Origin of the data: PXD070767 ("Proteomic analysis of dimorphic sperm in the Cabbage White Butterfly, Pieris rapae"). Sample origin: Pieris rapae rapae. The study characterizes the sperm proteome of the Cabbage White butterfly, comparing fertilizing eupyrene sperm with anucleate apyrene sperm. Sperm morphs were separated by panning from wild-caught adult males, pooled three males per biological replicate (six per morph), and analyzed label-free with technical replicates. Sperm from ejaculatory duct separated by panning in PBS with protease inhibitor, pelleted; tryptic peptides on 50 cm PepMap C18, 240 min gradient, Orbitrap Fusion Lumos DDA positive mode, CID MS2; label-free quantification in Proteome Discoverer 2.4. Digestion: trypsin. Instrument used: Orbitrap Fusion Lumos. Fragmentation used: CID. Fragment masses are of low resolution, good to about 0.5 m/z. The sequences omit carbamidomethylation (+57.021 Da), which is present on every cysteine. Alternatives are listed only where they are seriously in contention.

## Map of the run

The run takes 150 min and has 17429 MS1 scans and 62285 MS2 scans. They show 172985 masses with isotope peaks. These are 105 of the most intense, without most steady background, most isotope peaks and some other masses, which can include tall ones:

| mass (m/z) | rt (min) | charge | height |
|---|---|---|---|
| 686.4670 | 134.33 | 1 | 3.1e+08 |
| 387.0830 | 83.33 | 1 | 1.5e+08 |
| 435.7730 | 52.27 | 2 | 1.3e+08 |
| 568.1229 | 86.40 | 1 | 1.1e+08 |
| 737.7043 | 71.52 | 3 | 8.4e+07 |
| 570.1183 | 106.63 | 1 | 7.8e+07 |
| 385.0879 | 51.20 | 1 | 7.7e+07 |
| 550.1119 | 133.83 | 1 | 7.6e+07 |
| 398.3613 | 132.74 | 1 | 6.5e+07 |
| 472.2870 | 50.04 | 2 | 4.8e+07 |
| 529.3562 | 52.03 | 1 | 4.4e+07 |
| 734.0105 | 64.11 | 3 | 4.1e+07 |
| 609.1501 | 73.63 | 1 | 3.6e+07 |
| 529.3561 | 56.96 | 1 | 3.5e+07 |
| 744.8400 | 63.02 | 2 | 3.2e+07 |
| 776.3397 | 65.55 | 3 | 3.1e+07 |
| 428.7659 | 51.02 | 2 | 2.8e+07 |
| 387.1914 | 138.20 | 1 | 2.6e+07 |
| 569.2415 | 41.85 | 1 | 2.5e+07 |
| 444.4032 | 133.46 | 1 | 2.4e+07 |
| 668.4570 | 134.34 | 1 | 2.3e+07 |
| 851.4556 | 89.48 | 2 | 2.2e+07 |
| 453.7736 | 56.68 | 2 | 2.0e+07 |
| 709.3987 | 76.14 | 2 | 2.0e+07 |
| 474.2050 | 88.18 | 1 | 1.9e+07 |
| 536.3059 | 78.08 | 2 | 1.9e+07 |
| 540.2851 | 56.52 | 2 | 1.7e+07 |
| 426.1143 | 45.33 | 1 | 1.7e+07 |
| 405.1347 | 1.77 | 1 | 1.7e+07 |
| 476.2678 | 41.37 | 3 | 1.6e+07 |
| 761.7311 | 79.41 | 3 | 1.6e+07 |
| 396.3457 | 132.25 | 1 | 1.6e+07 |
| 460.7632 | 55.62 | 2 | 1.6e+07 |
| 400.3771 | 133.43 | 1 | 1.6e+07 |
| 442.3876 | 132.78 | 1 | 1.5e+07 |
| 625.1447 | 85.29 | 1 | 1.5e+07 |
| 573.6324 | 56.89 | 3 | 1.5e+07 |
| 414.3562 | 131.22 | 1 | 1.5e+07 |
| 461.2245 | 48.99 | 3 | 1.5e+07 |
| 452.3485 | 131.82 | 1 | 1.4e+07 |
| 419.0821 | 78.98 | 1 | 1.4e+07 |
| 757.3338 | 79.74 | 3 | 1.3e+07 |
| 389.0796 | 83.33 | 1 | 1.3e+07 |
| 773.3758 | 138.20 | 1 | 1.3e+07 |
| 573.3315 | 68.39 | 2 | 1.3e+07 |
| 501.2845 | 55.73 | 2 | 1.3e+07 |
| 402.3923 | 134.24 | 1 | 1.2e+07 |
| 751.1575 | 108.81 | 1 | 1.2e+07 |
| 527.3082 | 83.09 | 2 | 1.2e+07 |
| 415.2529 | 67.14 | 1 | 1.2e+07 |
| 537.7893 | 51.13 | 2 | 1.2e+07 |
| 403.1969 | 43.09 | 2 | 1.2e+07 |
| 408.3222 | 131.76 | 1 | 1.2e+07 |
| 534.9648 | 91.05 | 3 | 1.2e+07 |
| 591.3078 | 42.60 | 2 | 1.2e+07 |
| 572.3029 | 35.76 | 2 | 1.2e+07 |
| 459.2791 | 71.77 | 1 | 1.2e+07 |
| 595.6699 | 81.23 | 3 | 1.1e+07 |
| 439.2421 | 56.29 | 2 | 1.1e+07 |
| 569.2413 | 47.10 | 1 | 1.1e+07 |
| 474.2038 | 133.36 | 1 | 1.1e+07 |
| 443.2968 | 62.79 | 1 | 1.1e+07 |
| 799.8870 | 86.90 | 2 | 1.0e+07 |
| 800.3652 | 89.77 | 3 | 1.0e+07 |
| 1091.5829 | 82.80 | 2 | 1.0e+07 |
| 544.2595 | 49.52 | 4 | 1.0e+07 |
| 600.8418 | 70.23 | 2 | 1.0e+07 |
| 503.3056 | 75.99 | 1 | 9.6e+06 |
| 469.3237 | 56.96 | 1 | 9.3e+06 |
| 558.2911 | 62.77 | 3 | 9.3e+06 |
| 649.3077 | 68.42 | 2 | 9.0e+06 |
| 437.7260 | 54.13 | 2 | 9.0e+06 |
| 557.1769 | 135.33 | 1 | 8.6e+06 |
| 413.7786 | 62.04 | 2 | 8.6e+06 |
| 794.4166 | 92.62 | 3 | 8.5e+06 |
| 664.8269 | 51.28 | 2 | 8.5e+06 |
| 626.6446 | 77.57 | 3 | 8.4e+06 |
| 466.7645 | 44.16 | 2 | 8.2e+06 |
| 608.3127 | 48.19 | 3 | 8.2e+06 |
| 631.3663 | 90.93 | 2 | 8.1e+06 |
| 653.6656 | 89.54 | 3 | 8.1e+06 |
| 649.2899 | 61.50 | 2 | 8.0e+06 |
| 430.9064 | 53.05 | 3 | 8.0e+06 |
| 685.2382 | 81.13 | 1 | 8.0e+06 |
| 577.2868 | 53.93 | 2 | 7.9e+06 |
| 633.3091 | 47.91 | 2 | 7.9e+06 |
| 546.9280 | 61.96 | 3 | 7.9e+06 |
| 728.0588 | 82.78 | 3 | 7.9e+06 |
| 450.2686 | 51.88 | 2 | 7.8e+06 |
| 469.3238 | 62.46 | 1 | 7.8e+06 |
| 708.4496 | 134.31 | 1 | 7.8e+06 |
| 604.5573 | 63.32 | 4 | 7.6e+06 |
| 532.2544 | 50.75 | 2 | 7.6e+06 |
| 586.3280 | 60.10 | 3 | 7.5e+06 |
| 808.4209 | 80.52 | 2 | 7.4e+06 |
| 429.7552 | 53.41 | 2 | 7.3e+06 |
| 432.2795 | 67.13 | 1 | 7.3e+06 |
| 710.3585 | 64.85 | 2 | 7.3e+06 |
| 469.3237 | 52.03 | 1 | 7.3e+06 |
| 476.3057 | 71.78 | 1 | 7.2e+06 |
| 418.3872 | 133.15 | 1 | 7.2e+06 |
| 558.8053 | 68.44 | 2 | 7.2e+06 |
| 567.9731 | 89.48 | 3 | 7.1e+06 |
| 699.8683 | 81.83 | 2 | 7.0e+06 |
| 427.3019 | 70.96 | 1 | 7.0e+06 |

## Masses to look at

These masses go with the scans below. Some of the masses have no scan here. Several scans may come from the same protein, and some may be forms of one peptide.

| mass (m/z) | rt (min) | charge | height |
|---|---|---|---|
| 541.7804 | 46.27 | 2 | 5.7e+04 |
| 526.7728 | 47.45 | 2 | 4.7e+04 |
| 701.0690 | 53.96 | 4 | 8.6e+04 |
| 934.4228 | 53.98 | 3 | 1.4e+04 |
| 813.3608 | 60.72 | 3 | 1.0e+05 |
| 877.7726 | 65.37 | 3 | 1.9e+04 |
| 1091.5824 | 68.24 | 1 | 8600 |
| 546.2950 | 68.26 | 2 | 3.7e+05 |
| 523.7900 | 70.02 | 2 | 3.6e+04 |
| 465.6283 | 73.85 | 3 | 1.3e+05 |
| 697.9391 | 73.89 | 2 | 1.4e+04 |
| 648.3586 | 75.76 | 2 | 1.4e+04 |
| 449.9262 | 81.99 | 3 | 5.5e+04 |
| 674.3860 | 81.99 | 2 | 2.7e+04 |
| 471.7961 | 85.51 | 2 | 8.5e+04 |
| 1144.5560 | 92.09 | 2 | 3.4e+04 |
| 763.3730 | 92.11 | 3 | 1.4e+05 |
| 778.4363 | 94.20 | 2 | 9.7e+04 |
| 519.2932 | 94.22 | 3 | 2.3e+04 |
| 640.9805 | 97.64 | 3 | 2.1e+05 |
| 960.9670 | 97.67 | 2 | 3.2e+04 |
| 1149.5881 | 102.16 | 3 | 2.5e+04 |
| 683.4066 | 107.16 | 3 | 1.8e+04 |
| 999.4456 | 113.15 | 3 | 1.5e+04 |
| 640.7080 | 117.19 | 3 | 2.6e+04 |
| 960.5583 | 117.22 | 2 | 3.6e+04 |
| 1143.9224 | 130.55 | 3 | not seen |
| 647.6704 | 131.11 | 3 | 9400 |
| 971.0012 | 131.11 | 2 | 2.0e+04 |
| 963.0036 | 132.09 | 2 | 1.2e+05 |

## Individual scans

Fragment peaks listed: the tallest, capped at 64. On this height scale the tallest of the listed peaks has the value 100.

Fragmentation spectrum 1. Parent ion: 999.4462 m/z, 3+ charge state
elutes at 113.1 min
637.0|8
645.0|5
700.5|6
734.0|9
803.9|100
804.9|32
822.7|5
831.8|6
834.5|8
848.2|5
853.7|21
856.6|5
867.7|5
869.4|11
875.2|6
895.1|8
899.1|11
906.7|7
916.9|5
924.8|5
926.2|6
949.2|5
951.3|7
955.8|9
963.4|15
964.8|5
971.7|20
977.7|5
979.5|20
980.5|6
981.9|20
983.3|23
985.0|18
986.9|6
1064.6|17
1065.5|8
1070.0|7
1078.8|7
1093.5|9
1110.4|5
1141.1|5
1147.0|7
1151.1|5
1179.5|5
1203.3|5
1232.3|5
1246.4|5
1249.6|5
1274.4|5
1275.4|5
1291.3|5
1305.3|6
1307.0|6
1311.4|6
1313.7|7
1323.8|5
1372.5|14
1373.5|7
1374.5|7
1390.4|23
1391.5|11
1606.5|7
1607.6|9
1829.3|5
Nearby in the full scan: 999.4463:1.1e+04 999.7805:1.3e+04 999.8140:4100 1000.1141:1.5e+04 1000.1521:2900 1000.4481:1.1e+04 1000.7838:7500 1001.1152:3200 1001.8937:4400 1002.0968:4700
Interpretation: EDNFSYIGTTYVPWDQMFYTYLDK
Confidence: very likely, 90%
Fragment assignments: y12 2+ at 803.9 | y13 2+ at 853.7 | b7 at 869.4 | b15 2+ at 895.1 | y17 2+ at 1064.6 | b10-H2O at 1110.4 | b19 2+ at 1179.5 | y20 2+ at 1246.4 | b12-H2O at 1372.5 | b12-H2O isotope at 1373.5 | b12 at 1390.4 | b12 isotope at 1391.5

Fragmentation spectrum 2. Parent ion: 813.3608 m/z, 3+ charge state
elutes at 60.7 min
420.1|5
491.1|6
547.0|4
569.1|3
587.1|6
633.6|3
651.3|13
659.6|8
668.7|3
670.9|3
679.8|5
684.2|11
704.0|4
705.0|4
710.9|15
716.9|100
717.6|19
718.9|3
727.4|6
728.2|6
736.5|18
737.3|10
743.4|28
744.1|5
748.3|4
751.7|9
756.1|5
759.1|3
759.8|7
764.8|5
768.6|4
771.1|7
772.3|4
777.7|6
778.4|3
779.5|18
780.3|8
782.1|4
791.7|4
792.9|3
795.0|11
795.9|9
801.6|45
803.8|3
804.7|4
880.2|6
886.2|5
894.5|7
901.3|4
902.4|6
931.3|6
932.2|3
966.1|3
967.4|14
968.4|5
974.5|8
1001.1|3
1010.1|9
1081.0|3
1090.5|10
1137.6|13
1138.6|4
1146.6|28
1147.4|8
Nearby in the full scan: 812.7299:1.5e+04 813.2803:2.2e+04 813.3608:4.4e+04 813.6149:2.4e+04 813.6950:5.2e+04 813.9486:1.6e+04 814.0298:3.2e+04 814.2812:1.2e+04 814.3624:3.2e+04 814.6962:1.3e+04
Interpretation: HEGDFSQGSNLEGLSTQCACIK
Confidence: near certain, 99%
Fragment assignments: y3 at 420.1 | y4 at 491.1 | y5 at 651.3 | b13 2+ at 679.8 | b14 2+ at 736.5 | y6 at 779.5 | b7 at 801.6 | b17 2+ at 894.5 | y8 at 967.4 | y8 isotope at 968.4 | b18 2+ at 974.5 | b19 2+ at 1010.1 | y10 at 1137.6 | y10 isotope at 1138.6 | b21 2+ at 1146.6

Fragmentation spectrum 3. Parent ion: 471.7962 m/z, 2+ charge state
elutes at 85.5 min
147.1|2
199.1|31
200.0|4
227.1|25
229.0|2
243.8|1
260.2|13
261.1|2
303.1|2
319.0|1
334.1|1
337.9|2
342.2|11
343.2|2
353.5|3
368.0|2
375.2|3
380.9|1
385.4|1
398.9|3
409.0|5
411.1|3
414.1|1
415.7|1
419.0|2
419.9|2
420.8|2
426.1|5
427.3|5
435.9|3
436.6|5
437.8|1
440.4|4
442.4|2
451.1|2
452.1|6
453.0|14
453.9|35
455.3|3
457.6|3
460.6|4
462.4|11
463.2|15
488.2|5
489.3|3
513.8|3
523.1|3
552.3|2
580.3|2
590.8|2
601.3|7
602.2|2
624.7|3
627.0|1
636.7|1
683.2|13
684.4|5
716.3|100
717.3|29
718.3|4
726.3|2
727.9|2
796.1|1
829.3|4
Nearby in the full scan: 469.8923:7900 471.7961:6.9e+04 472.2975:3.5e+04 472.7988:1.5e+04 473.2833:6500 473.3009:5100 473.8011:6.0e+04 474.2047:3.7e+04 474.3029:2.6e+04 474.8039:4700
Interpretation: LIDLLDIK
Confidence: near certain, 99%
Fragment assignments: y1 at 147.1 | a2 at 199.1 | b2 at 227.1 | y2 at 260.2 | b3 at 342.2 | y3 at 375.2 | b4 at 455.3 | precursor-H2O 2+ at 462.4 | y4 at 488.2 | y5 at 601.3 | y5 isotope at 602.2 | b6 at 683.2 | b6 isotope at 684.4 | y6 at 716.3 | y6 isotope at 717.3 | y7 at 829.3

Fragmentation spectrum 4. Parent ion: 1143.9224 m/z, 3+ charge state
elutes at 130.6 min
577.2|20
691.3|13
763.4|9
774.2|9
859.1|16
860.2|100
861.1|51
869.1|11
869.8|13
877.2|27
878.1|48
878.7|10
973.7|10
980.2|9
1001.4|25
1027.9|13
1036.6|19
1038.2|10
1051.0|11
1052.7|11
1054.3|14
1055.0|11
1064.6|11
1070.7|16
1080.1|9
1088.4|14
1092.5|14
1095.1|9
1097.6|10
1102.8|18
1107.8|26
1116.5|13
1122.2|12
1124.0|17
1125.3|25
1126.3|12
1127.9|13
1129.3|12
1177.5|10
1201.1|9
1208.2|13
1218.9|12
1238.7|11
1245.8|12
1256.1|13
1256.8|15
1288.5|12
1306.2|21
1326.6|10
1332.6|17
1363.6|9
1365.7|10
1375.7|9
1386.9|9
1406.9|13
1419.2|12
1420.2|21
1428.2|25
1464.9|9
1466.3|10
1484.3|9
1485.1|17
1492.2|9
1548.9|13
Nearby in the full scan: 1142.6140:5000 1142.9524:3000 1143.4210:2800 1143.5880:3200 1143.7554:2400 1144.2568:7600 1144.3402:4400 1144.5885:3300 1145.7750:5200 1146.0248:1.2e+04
Interpretation: SFVGALELTVDLLDSDDHNVLSAVCAAIATIAK at M+1
Confidence: toss-up, 55%
Runners-up: SFVGALELTVDLLDSDDHN[Deamidated]VLSAVCAAIATIAK, long shot, 10%
Fragment assignments under the best match: y20 3+ at 691.3 | y21 2+ at 1092.5 | b21 2+ at 1127.9 | b12 at 1245.8 | y24 2+ or b24 2+ at 1256.1 | y27 2+ at 1428.2 | y28 2+ at 1484.3

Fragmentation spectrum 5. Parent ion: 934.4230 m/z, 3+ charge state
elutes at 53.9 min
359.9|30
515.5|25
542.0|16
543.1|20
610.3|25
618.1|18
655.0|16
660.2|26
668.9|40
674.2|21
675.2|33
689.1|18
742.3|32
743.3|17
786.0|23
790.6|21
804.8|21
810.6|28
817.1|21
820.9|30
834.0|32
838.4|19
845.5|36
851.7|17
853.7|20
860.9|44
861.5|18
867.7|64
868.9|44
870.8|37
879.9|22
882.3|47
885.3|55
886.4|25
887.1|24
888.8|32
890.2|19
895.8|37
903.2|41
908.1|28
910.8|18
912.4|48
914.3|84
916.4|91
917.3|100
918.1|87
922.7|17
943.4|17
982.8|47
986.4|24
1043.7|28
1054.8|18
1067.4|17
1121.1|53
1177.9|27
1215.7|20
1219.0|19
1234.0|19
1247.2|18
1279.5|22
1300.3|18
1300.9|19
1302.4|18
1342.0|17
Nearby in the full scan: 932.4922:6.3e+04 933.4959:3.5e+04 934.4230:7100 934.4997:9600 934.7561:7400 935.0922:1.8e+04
Interpretation: TTDEDFEENCNKVENNYIVDKPK
Confidence: very likely, 90%
Fragment assignments: y10 2+ at 610.3 | y11 2+ at 660.2 | b12 2+ at 742.3 | y19 3+ at 786.0 | b7 at 838.4 | b21 3+ at 853.7 | y14 2+ at 860.9 | y16 2+ at 982.8 | y19 2+ at 1177.9 | b20 2+ at 1215.7 | b21 2+ at 1279.5 | y21 2+ at 1300.3

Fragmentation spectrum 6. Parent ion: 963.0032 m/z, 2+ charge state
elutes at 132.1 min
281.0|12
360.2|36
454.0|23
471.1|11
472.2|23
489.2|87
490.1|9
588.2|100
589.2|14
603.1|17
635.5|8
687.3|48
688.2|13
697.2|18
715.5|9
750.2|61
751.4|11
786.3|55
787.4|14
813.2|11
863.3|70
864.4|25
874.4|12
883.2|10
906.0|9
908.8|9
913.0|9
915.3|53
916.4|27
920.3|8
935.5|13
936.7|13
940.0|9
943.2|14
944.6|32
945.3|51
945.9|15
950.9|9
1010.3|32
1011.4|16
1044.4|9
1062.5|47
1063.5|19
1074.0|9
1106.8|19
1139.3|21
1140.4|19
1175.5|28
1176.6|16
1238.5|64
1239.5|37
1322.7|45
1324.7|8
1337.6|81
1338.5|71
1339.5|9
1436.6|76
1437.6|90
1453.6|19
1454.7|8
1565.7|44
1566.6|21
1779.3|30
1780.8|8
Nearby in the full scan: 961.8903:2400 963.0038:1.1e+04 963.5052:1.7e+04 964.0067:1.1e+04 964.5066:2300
Interpretation: [Acetyl]-AVSTAMFLFEVVVENVK
Confidence: near certain, 99%
Fragment assignments: y3 at 360.2 | b5-H2O at 454.0 | y4-H2O at 471.1 | b5 at 472.2 | y4 at 489.2 | y4 isotope at 490.1 | y5 at 588.2 | y5 isotope at 589.2 | b6 at 603.1 | y6 at 687.3 | y6 isotope at 688.2 | b7 at 750.2 | b7 isotope at 751.4 | y7 at 786.3 | y7 isotope at 787.4 | b8 at 863.3 | b8 isotope at 864.4 | y8 at 915.3 | y8 isotope at 916.4 | b9 at 1010.3 | b9 isotope at 1011.4 | y9-H2O at 1044.4 | y9 at 1062.5 | y9 isotope at 1063.5 | b10 at 1139.3 | b10 isotope at 1140.4 | y10 at 1175.5 | y10 isotope at 1176.6 | b11 at 1238.5 | b11 isotope at 1239.5 | y11 at 1322.7 | b12 at 1337.6 | b12 isotope at 1338.5 | b13 at 1436.6 | y12 at 1453.6 | y12 isotope at 1454.7 | b14 at 1565.7 | b14 isotope at 1566.6

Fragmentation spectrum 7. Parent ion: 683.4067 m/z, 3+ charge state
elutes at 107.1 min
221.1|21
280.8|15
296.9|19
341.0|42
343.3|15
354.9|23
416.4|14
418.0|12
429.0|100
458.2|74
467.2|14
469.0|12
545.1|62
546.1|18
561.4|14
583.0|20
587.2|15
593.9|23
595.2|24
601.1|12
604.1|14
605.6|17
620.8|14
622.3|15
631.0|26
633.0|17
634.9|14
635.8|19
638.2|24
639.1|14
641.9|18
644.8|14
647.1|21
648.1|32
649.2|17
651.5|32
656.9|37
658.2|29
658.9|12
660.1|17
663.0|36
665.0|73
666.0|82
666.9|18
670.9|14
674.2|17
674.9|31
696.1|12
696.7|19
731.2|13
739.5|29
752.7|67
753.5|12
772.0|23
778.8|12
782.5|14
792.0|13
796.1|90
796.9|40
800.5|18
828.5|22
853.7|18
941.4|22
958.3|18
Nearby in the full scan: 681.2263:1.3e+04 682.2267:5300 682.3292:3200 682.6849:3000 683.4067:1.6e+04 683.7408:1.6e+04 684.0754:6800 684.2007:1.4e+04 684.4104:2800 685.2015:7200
Interpretation: KVTDLGAIPLLVGLLSDPAR
Confidence: very likely, 90%
Fragment assignments: y3 or b7 2+ at 343.3 | y4 at 458.2 | y5 at 545.1 | y5 isotope at 546.1 | b11 2+ at 561.4 | y6 at 658.2 | b14 2+ at 696.1 | b15 2+ at 752.7 | b16 2+ at 796.1 | y8 at 828.5 | b17 2+ at 853.7

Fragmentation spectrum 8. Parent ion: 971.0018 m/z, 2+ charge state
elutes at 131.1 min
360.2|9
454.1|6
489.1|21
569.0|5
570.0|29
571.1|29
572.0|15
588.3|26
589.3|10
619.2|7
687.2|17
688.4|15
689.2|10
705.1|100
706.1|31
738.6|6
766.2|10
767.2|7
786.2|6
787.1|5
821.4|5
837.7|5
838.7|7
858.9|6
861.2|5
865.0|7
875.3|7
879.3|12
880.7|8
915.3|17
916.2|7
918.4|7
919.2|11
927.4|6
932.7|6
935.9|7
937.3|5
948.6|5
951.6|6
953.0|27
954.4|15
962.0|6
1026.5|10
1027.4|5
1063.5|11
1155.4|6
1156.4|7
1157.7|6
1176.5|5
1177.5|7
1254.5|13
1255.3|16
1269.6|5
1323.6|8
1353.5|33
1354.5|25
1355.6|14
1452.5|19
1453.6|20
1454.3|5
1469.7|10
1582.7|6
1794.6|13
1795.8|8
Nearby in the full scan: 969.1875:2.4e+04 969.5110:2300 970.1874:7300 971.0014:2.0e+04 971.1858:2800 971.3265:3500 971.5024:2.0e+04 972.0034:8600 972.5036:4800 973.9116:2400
Relative to scan 6, the neutral mass is about 16.00 Da heavier. The peaks in common include that scan's y3, y4, y5, y6, y7 and y8. Shifted by that mass: scan 6's b6 to 619.2, b7 to 766.2, b8 to 879.3, b9 to 1026.5, b10 to 1155.4.
Interpretation: [Acetyl]-AVSTAM[Oxidation]FLFEVVVENVK
Confidence: near certain, 99%
Fragment assignments: y3 at 360.2 | b5-H2O at 454.1 | y4 at 489.1 | y5 at 588.3 | y5 isotope at 589.3 | b6 at 619.2 | y6 at 687.2 | b7 at 766.2 | y7 at 786.2 | y14 2+ at 821.4 | b8-H2O at 861.2 | y15 2+ at 865.0 | b8 at 879.3 | y8 at 915.3 | y8 isotope at 916.2 | precursor-H2O 2+ at 962.0 | b9 at 1026.5 | b9 isotope at 1027.4 | b10 at 1155.4 | b11 at 1254.5 | b12 at 1353.5 | b12 isotope at 1354.5 | b13 at 1452.5 | b13 isotope at 1453.6 | y12 at 1469.7

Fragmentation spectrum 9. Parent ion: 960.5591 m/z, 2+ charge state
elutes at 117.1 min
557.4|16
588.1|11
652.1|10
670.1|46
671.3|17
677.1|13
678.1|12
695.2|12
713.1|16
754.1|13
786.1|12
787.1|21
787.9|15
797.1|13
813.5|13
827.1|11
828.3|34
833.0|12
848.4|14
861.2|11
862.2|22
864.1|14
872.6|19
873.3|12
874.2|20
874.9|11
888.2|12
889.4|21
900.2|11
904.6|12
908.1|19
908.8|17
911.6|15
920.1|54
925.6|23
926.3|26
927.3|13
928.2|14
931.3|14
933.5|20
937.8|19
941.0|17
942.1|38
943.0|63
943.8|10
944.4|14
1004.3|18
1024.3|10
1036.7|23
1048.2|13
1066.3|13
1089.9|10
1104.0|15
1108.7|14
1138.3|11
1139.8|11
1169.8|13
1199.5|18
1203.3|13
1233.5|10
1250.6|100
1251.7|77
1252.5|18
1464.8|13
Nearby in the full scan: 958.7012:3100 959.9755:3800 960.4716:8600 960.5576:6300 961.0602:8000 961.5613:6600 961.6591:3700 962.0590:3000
Interpretation: VTDLGAIPLLVGLLSDPAR
Confidence: toss-up, 60%
Fragment assignments: b7-H2O at 652.1 | b7 at 670.1 | y8 at 828.3 | y12-NH3 at 1233.5 | y12 at 1250.6 | y12 isotope at 1251.7

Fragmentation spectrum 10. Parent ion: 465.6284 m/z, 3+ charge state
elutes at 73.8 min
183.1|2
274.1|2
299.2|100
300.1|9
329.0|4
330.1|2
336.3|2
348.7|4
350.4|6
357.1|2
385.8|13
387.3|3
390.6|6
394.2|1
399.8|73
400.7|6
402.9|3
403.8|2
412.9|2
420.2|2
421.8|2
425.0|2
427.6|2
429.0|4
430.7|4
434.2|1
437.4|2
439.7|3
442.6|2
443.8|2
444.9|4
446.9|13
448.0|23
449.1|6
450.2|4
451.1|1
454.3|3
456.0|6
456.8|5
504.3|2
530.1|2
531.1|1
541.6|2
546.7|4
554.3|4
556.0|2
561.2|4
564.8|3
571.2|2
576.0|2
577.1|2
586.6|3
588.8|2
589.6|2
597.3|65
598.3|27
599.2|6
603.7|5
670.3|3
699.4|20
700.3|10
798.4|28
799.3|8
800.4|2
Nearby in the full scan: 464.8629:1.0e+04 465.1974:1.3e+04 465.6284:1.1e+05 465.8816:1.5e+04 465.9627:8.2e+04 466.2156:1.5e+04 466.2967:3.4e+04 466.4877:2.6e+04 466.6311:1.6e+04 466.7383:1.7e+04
Interpretation: KLDTLGAVPILVR
Confidence: near certain, 99%
Fragment assignments: y5 2+ at 299.2 | y6 2+ at 348.7 | b7 2+ at 350.4 | y3 at 387.3 | b8 2+ at 399.8 | b9 2+ at 448.0 | b5-NH3 at 554.3 | b5 at 571.2 | y5 at 597.3 | y5 isotope at 598.3 | b7 at 699.4 | b7 isotope at 700.3 | b8 at 798.4 | b8 isotope at 799.3

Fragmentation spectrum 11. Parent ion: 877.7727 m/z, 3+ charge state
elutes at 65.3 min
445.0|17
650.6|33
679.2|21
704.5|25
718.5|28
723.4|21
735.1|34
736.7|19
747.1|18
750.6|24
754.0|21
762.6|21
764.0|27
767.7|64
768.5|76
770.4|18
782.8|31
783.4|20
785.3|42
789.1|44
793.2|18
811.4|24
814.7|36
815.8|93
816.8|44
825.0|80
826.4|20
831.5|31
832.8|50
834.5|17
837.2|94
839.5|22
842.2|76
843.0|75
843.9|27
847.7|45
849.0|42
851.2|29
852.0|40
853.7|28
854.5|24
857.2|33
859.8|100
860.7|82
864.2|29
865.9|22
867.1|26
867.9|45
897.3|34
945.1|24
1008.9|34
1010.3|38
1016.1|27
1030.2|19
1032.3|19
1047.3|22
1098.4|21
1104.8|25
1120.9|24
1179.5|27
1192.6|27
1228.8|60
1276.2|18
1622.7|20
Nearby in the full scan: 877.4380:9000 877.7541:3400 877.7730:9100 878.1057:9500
Interpretation: KVQTNAALALSPCVQNAADSGEMVR at M+1
Confidence: toss-up, 40%
Runners-up: KVQTNAALALSPCVQN[Deamidated]AADSGEMVR, long shot, 20%; KVQTNAALALSPCVQ[Deamidated]NAADSGEMVR, long shot, 5%
Fragment assignments under the best match: b14-H2O 2+ or y13 2+ at 718.5 | y14 2+ at 767.7 | y7 at 793.2 | b8 at 826.4 | b16-H2O 2+ at 839.5 | y8 at 864.2 | y16 2+ at 867.9 | b9 at 897.3 | b22-H2O 2+ at 1104.8 | b23 2+ at 1179.5 | b24 2+ at 1228.8

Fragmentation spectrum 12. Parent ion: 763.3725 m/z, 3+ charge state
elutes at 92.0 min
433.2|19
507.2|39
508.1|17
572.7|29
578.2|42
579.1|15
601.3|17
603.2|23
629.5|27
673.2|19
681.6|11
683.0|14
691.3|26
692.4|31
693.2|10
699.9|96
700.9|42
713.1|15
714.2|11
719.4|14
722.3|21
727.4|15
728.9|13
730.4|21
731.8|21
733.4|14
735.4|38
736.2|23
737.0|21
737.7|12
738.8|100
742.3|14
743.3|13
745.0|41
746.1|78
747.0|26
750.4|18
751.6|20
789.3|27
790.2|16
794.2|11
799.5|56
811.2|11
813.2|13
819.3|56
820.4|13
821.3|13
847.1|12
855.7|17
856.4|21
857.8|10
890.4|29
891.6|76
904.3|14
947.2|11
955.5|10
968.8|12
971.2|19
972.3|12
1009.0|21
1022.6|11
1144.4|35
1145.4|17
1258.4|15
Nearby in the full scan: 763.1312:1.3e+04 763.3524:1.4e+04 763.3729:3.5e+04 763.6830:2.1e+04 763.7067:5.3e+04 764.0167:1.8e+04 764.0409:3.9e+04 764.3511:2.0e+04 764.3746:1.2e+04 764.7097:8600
Interpretation: LLDDENDGVLTNVAGALAECAK
Confidence: very likely, 90%
Fragment assignments: y4 at 507.2 | y4 isotope at 508.1 | y5 at 578.2 | y5 isotope at 579.1 | y12 2+ at 603.2 | y6 at 691.3 | b13 2+ at 699.9 | b14 2+ at 735.4 | b16 2+ at 799.5 | y8 at 819.3 | y8 isotope at 820.4 | b17 2+ at 856.4 | y9 at 890.4 | b18 2+ at 891.6

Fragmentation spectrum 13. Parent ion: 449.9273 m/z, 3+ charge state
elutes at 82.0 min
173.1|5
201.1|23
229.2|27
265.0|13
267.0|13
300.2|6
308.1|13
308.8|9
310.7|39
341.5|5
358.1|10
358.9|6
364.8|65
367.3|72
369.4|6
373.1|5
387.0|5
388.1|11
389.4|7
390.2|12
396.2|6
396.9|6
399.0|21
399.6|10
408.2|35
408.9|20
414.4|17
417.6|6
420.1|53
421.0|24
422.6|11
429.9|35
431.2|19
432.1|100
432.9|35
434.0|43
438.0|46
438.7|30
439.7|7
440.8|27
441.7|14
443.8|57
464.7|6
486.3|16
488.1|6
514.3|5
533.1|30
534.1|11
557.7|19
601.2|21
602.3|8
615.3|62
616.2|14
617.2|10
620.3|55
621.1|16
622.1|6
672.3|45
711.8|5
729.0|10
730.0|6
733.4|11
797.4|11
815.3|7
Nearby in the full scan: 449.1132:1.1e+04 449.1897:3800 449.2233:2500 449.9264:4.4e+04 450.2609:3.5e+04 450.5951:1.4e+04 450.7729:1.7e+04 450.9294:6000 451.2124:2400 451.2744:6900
Interpretation: KFPLELSLWSK
Confidence: near certain, 99%
Fragment assignments: y4 2+ at 267.0 | b5 2+ at 308.1 | y5 2+ at 310.7 | b6 2+ at 364.8 | y6 2+ at 367.3 | b3 at 373.1 | b7 2+ at 408.2 | y3 at 420.1 | y7 2+ at 432.1 | precursor-H2O 3+ at 443.8 | b8 2+ at 464.7 | b4 at 486.3 | y8 2+ at 488.1 | y4 at 533.1 | y4 isotope at 534.1 | b9 2+ at 557.7 | b10 2+ or y10-H2O 2+ at 601.2 | b5 at 615.3 | b5 isotope at 616.2 | y5 at 620.3 | y5 isotope at 621.1 | y6 at 733.4 | b7-H2O at 797.4 | b7 at 815.3

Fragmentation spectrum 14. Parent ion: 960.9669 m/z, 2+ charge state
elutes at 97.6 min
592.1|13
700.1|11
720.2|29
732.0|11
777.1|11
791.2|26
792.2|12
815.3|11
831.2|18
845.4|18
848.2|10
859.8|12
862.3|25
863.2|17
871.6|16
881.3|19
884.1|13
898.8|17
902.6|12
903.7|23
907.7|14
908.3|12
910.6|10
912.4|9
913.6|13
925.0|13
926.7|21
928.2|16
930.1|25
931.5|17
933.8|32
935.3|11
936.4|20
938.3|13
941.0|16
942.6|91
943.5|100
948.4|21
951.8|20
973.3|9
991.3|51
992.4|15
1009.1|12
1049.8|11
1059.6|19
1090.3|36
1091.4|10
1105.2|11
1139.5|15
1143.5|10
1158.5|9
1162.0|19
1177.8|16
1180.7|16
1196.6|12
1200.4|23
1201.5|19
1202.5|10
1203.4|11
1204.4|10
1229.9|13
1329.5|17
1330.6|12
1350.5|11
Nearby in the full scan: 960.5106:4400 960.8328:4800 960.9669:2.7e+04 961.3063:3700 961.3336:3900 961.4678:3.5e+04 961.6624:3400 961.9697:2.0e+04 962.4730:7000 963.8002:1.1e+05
Interpretation: EAGALEFLVEAAQDSTNR
Confidence: very likely, 90%
Fragment assignments: y5 at 592.1 | b7-H2O at 700.1 | y6 at 720.2 | y7 at 791.2 | y7 isotope at 792.2 | b8 at 831.2 | y8 at 862.3 | y8 isotope at 863.2 | b9-H2O at 912.4 | precursor-H2O 2+ at 951.8 | y9-H2O at 973.3 | y9 at 991.3 | y9 isotope at 992.4 | y10 at 1090.3 | y10 isotope at 1091.4 | y11 at 1203.4 | y11 isotope at 1204.4 | b13 at 1329.5 | b13 isotope at 1330.6 | y12 at 1350.5

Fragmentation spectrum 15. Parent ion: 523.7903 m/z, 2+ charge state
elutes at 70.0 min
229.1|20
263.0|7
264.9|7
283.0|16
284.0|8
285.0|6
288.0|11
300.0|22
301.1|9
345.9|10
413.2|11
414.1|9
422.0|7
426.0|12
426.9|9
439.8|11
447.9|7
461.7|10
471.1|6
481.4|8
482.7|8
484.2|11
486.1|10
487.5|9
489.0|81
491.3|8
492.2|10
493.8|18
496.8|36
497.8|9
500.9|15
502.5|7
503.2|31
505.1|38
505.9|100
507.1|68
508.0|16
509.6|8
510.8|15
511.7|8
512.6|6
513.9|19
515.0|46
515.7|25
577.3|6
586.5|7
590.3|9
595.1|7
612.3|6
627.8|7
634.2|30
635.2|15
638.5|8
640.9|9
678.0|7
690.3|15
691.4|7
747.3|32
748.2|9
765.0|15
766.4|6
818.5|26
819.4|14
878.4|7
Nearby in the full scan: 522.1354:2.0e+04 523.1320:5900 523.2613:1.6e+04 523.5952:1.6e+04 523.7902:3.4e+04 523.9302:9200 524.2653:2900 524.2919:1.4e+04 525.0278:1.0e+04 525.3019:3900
Interpretation: NNAIQAFLR
Confidence: very likely, 85%
Fragment assignments: b2 at 229.1 | b3-NH3 at 283.0 | y2 at 288.0 | b3 at 300.0 | b4 at 413.2 | y4 at 505.9 | precursor-H2O 2+ at 515.0 | b6-NH3 at 595.1 | b6 at 612.3 | y5 at 634.2 | y5 isotope at 635.2 | y6 at 747.3 | y6 isotope at 748.2 | y7 at 818.5 | y7 isotope at 819.4

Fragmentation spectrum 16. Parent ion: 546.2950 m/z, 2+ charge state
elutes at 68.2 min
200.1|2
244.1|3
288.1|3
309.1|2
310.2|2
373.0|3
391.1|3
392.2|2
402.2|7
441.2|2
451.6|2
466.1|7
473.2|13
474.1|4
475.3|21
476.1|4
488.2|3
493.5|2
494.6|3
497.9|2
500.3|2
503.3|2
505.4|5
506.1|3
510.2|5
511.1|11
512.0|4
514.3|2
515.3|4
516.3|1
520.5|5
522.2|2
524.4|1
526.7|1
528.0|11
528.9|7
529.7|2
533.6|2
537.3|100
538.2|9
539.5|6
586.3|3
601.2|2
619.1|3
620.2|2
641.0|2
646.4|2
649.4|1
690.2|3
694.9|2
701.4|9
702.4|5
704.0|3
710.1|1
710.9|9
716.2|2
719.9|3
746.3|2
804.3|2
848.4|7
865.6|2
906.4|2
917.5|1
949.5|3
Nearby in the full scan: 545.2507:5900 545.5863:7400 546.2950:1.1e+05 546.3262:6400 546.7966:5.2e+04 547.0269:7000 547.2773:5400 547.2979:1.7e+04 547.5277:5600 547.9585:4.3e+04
Interpretation: AATFDIANIR
Confidence: near certain, 99%
Fragment assignments: b3 at 244.1 | y2 at 288.1 | b4-H2O at 373.0 | b4 at 391.1 | y3 at 402.2 | y4 at 473.2 | y4 isotope at 474.1 | y8 2+ at 475.3 | b5-H2O at 488.2 | y9 2+ at 511.1 | precursor-H2O 2+ at 537.3 | y5 at 586.3 | b6-H2O at 601.2 | b6 at 619.1 | b7 at 690.2 | y6 at 701.4 | y6 isotope at 702.4 | y7 at 848.4 | b9 at 917.5 | y8 at 949.5

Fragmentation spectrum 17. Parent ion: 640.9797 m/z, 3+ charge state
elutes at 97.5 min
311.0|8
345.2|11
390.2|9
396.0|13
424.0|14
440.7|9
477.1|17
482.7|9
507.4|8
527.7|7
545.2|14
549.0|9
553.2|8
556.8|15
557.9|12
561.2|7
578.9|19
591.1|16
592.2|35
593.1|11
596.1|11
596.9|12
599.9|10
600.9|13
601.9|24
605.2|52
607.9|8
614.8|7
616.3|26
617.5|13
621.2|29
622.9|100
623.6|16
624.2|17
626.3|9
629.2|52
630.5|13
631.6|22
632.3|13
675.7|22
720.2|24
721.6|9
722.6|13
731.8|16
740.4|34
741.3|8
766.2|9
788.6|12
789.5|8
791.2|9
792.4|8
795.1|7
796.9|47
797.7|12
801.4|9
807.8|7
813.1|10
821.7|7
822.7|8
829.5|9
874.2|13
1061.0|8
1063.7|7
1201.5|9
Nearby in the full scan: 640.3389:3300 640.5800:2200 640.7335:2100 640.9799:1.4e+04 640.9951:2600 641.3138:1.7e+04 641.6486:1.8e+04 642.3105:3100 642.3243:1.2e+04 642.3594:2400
The same neutral mass as scan 14, at another charge and at about the same time. The peaks in common include scan 14's y5, y6 and y7.
Interpretation: EAGALEFLVEAAQDSTNR
Confidence: near certain, 99%
Fragment assignments: b4-H2O at 311.0 | y3 at 390.2 | y4 at 477.1 | b6-H2O at 553.2 | b11-H2O 2+ at 556.8 | y5 at 592.2 | y5 isotope at 593.1 | y12 2+ at 675.7 | y6 at 720.2 | b14 2+ at 722.6 | y13 2+ at 740.4 | b15 2+ at 766.2 | y7 at 791.2 | y14 2+ at 796.9 | b16-H2O 2+ at 807.8 | b17 2+ at 874.2 | b12 at 1201.5

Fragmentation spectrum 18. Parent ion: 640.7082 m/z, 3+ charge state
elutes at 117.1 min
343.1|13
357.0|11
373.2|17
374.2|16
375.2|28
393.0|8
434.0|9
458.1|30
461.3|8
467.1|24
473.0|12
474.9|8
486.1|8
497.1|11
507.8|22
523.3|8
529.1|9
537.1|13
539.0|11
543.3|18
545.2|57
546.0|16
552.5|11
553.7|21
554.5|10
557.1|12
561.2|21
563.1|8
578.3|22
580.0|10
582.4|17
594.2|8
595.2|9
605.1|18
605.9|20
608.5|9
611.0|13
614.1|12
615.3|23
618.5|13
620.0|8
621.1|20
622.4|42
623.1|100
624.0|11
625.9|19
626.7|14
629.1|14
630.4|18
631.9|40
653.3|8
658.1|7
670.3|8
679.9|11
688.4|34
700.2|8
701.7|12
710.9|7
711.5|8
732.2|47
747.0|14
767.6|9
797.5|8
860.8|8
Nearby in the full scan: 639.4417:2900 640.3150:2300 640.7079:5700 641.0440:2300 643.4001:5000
Relative to scan 7, this peptide measures about 128.10 Da lighter. The peaks in common include that scan's y4 and y5. Moved by the same mass, divided by the ion's charge: scan 7's b14 2+ to 631.9 (b13 2+ here), b15 2+ to 688.4 (b14 2+ here), b16 2+ to 732.2 (b15 2+ here).
Interpretation: VTDLGAIPLLVGLLSDPAR
Confidence: very likely, 90%
Fragment assignments: y3 at 343.1 | y4 at 458.1 | b5 at 486.1 | y5 at 545.2 | y5 isotope at 546.0 | b13-H2O 2+ at 623.1 | y12 2+ at 625.9 | b13 2+ at 631.9 | b7 at 670.3 | b14 2+ at 688.4 | b15 2+ at 732.2 | y17 2+ at 860.8

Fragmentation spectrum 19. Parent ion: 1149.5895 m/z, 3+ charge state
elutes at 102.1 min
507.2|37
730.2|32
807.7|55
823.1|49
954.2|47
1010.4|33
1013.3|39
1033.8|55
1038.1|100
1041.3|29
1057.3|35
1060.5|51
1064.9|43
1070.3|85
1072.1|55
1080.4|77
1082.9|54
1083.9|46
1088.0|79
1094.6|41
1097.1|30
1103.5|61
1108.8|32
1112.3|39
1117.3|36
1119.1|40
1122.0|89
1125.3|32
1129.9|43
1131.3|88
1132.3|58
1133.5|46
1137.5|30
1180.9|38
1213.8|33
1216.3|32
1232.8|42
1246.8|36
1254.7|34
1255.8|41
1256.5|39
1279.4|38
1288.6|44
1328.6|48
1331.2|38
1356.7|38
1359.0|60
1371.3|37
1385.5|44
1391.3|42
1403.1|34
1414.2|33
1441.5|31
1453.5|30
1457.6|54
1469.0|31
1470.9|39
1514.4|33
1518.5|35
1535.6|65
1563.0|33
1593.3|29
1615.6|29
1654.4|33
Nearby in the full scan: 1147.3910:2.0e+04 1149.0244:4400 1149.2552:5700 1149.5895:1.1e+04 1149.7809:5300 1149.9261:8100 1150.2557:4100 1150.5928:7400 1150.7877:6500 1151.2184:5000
Interpretation: GKEEAPPPEPVIQSGQSVLFTSSAEFLIQTMK at M+1
Confidence: toss-up, 45%
Runners-up: GKEEAPPPEPVIQSGQ[Deamidated]SVLFTSSAEFLIQTMK, long shot, 15%
Fragment assignments under the best match: y4 at 507.2 | b16 2+ at 823.1 | y9 at 1080.4 | b21 2+ at 1097.1 | y11 at 1254.7 | b27 2+ at 1414.2 | y14 at 1615.6

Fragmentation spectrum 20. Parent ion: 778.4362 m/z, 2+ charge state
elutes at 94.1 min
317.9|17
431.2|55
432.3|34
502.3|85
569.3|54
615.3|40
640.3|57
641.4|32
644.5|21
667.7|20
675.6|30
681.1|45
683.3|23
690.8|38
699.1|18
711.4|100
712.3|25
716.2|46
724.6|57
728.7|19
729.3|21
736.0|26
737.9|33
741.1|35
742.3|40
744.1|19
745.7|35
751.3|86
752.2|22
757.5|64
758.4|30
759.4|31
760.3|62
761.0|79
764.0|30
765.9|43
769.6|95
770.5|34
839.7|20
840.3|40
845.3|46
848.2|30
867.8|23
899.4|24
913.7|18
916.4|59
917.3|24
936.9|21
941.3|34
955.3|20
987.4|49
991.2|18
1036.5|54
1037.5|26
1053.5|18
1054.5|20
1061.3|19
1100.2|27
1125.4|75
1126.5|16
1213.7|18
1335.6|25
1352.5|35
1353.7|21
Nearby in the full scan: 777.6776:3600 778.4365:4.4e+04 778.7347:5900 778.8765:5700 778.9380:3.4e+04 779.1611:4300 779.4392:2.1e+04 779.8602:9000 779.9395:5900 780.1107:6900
Interpretation: DVQILAAETIANLGK
Confidence: near certain, 99%
Fragment assignments: y4 at 431.2 | y5 at 502.3 | b5 at 569.3 | y6 at 615.3 | b6 at 640.3 | b6 isotope at 641.4 | a7 at 683.3 | b7 at 711.4 | b7 isotope at 712.3 | y7 at 716.2 | precursor-H2O 2+ at 769.6 | b8 at 840.3 | y8 at 845.3 | y9-NH3 at 899.4 | y9 at 916.4 | y9 isotope at 917.3 | b9 at 941.3 | y10 at 987.4 | b10-H2O at 1036.5 | b10 at 1054.5 | b11 at 1125.4 | b11 isotope at 1126.5 | y12 at 1213.7 | b13-NH3 at 1335.6 | b13 at 1352.5 | b13 isotope at 1353.7

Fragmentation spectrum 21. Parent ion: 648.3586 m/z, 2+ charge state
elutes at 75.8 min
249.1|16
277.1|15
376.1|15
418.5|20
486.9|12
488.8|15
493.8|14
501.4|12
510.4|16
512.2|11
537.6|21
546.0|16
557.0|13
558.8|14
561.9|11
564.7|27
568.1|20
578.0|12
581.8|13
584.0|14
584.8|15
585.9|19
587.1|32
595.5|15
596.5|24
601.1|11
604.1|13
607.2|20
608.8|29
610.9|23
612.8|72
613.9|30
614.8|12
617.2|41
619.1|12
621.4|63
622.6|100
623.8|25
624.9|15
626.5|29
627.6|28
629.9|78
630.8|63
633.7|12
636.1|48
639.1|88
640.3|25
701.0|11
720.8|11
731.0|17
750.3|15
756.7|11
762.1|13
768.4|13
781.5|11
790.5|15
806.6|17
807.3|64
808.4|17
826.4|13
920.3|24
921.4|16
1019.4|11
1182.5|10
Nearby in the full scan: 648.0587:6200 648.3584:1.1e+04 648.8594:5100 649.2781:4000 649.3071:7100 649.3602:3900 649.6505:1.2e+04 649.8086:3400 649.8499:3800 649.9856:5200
Interpretation: IYVIGGFNGISR
Confidence: near certain, 99%
Fragment assignments: a2 at 249.1 | b2 at 277.1 | b3 or y7 2+ at 376.1 | y10 2+ at 510.4 | precursor-H2O 2+ at 639.1 | y7 or b7 at 750.3 | y8 at 807.3 | y8 isotope at 808.4 | y9 at 920.3 | y10 at 1019.4 | y11 at 1182.5

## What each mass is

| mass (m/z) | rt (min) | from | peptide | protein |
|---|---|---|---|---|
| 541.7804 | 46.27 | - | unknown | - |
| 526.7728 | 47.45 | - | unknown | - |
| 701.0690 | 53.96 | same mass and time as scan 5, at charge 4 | TTDEDFEENCNKVENNYIVDKPK | DUF4776 domain-containing protein (A0A821YC62) |
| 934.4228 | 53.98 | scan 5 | TTDEDFEENCNKVENNYIVDKPK | DUF4776 domain-containing protein (A0A821YC62) |
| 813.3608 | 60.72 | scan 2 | HEGDFSQGSNLEGLSTQCACIK | DUF4776 domain-containing protein (A0A821YC62) |
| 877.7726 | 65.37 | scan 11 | KVQTNAALALSPCVQNAADSGEMVR at M+1 (only a guess) | Armadillo repeat-containing protein gudu (A0A9P0XJC6), if the peptide is right |
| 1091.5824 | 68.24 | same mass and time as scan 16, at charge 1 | AATFDIANIR | DUF4776 domain-containing protein (A0A821YC62) |
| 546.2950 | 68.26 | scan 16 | AATFDIANIR | DUF4776 domain-containing protein (A0A821YC62) |
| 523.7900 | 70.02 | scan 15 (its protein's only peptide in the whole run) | NNAIQAFLR | Uncharacterized protein (A0A9P0XG16) (rests on one peptide) |
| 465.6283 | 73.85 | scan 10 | KLDTLGAVPILVR | Armadillo repeat-containing protein gudu (A0A9P0XJC6) |
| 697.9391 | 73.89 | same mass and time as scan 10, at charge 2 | KLDTLGAVPILVR | Armadillo repeat-containing protein gudu (A0A9P0XJC6) |
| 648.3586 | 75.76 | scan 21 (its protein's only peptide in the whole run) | IYVIGGFNGISR | BTB domain-containing protein (A0A9P0U223) (rests on one peptide) |
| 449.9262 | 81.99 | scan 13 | KFPLELSLWSK | DUF4776 domain-containing protein (A0A821YC62) |
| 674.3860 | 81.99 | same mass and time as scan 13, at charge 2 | KFPLELSLWSK | DUF4776 domain-containing protein (A0A821YC62) |
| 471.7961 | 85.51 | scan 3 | LIDLLDIK | Armadillo repeat-containing protein gudu (A0A9P0XJC6) |
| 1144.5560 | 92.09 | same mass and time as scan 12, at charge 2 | LLDDENDGVLTNVAGALAECAK | Armadillo repeat-containing protein gudu (A0A9P0XJC6) |
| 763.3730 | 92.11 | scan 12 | LLDDENDGVLTNVAGALAECAK | Armadillo repeat-containing protein gudu (A0A9P0XJC6) |
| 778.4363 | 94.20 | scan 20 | DVQILAAETIANLGK | Armadillo repeat-containing protein gudu (A0A9P0XJC6) |
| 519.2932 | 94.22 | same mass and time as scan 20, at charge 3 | DVQILAAETIANLGK | Armadillo repeat-containing protein gudu (A0A9P0XJC6) |
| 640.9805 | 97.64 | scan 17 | EAGALEFLVEAAQDSTNR | Armadillo repeat-containing protein gudu (A0A9P0XJC6) |
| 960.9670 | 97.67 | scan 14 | EAGALEFLVEAAQDSTNR | Armadillo repeat-containing protein gudu (A0A9P0XJC6) |
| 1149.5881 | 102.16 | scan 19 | GKEEAPPPEPVIQSGQSVLFTSSAEFLIQTMK at M+1 (only a guess) | a variant or close relative of DUF4776 domain-containing protein (A0A821YC62), if the peptide is right |
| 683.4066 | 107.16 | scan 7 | KVTDLGAIPLLVGLLSDPAR | Armadillo repeat-containing protein gudu (A0A9P0XJC6) |
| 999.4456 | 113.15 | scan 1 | EDNFSYIGTTYVPWDQMFYTYLDK | DUF4776 domain-containing protein (A0A821YC62) |
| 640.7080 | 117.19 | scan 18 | VTDLGAIPLLVGLLSDPAR | Armadillo repeat-containing protein gudu (A0A9P0XJC6) |
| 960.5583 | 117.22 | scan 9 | VTDLGAIPLLVGLLSDPAR (uncertain) | Armadillo repeat-containing protein gudu (A0A9P0XJC6), if the peptide is right |
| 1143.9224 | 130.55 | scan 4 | SFVGALELTVDLLDSDDHNVLSAVCAAIATIAK at M+1 (uncertain) | Armadillo repeat-containing protein gudu (A0A9P0XJC6), if the peptide is right |
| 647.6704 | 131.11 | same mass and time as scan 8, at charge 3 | [Acetyl]-AVSTAM[Oxidation]FLFEVVVENVK | DUF4776 domain-containing protein (A0A821YC62) |
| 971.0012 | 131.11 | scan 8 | [Acetyl]-AVSTAM[Oxidation]FLFEVVVENVK | DUF4776 domain-containing protein (A0A821YC62) |
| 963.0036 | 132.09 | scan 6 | [Acetyl]-AVSTAMFLFEVVVENVK | DUF4776 domain-containing protein (A0A821YC62) |

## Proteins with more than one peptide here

- Scans 1, 2, 5, 6, 8, 13 and 16: 6 peptides of DUF4776 domain-containing protein (PMACD_LOCUS16535, A0A821YC62, Pieris macdunnoughi). These scans cover residues 2-18, 110-144, 221-243, 371-380 and 435-456 of its 1307 residues. Scan 19 may belong here too.
- Scans 3, 7, 10, 12, 14, 17, 18 and 20: 7 peptides of Armadillo repeat-containing protein gudu (PIBRA_LOCUS12891, A0A9P0XJC6, Pieris brassicae). These scans cover residues 140-174, 191-198, 324-341 and 366-400 of its 660 residues. Scans 4, 9 and 11 may belong here too.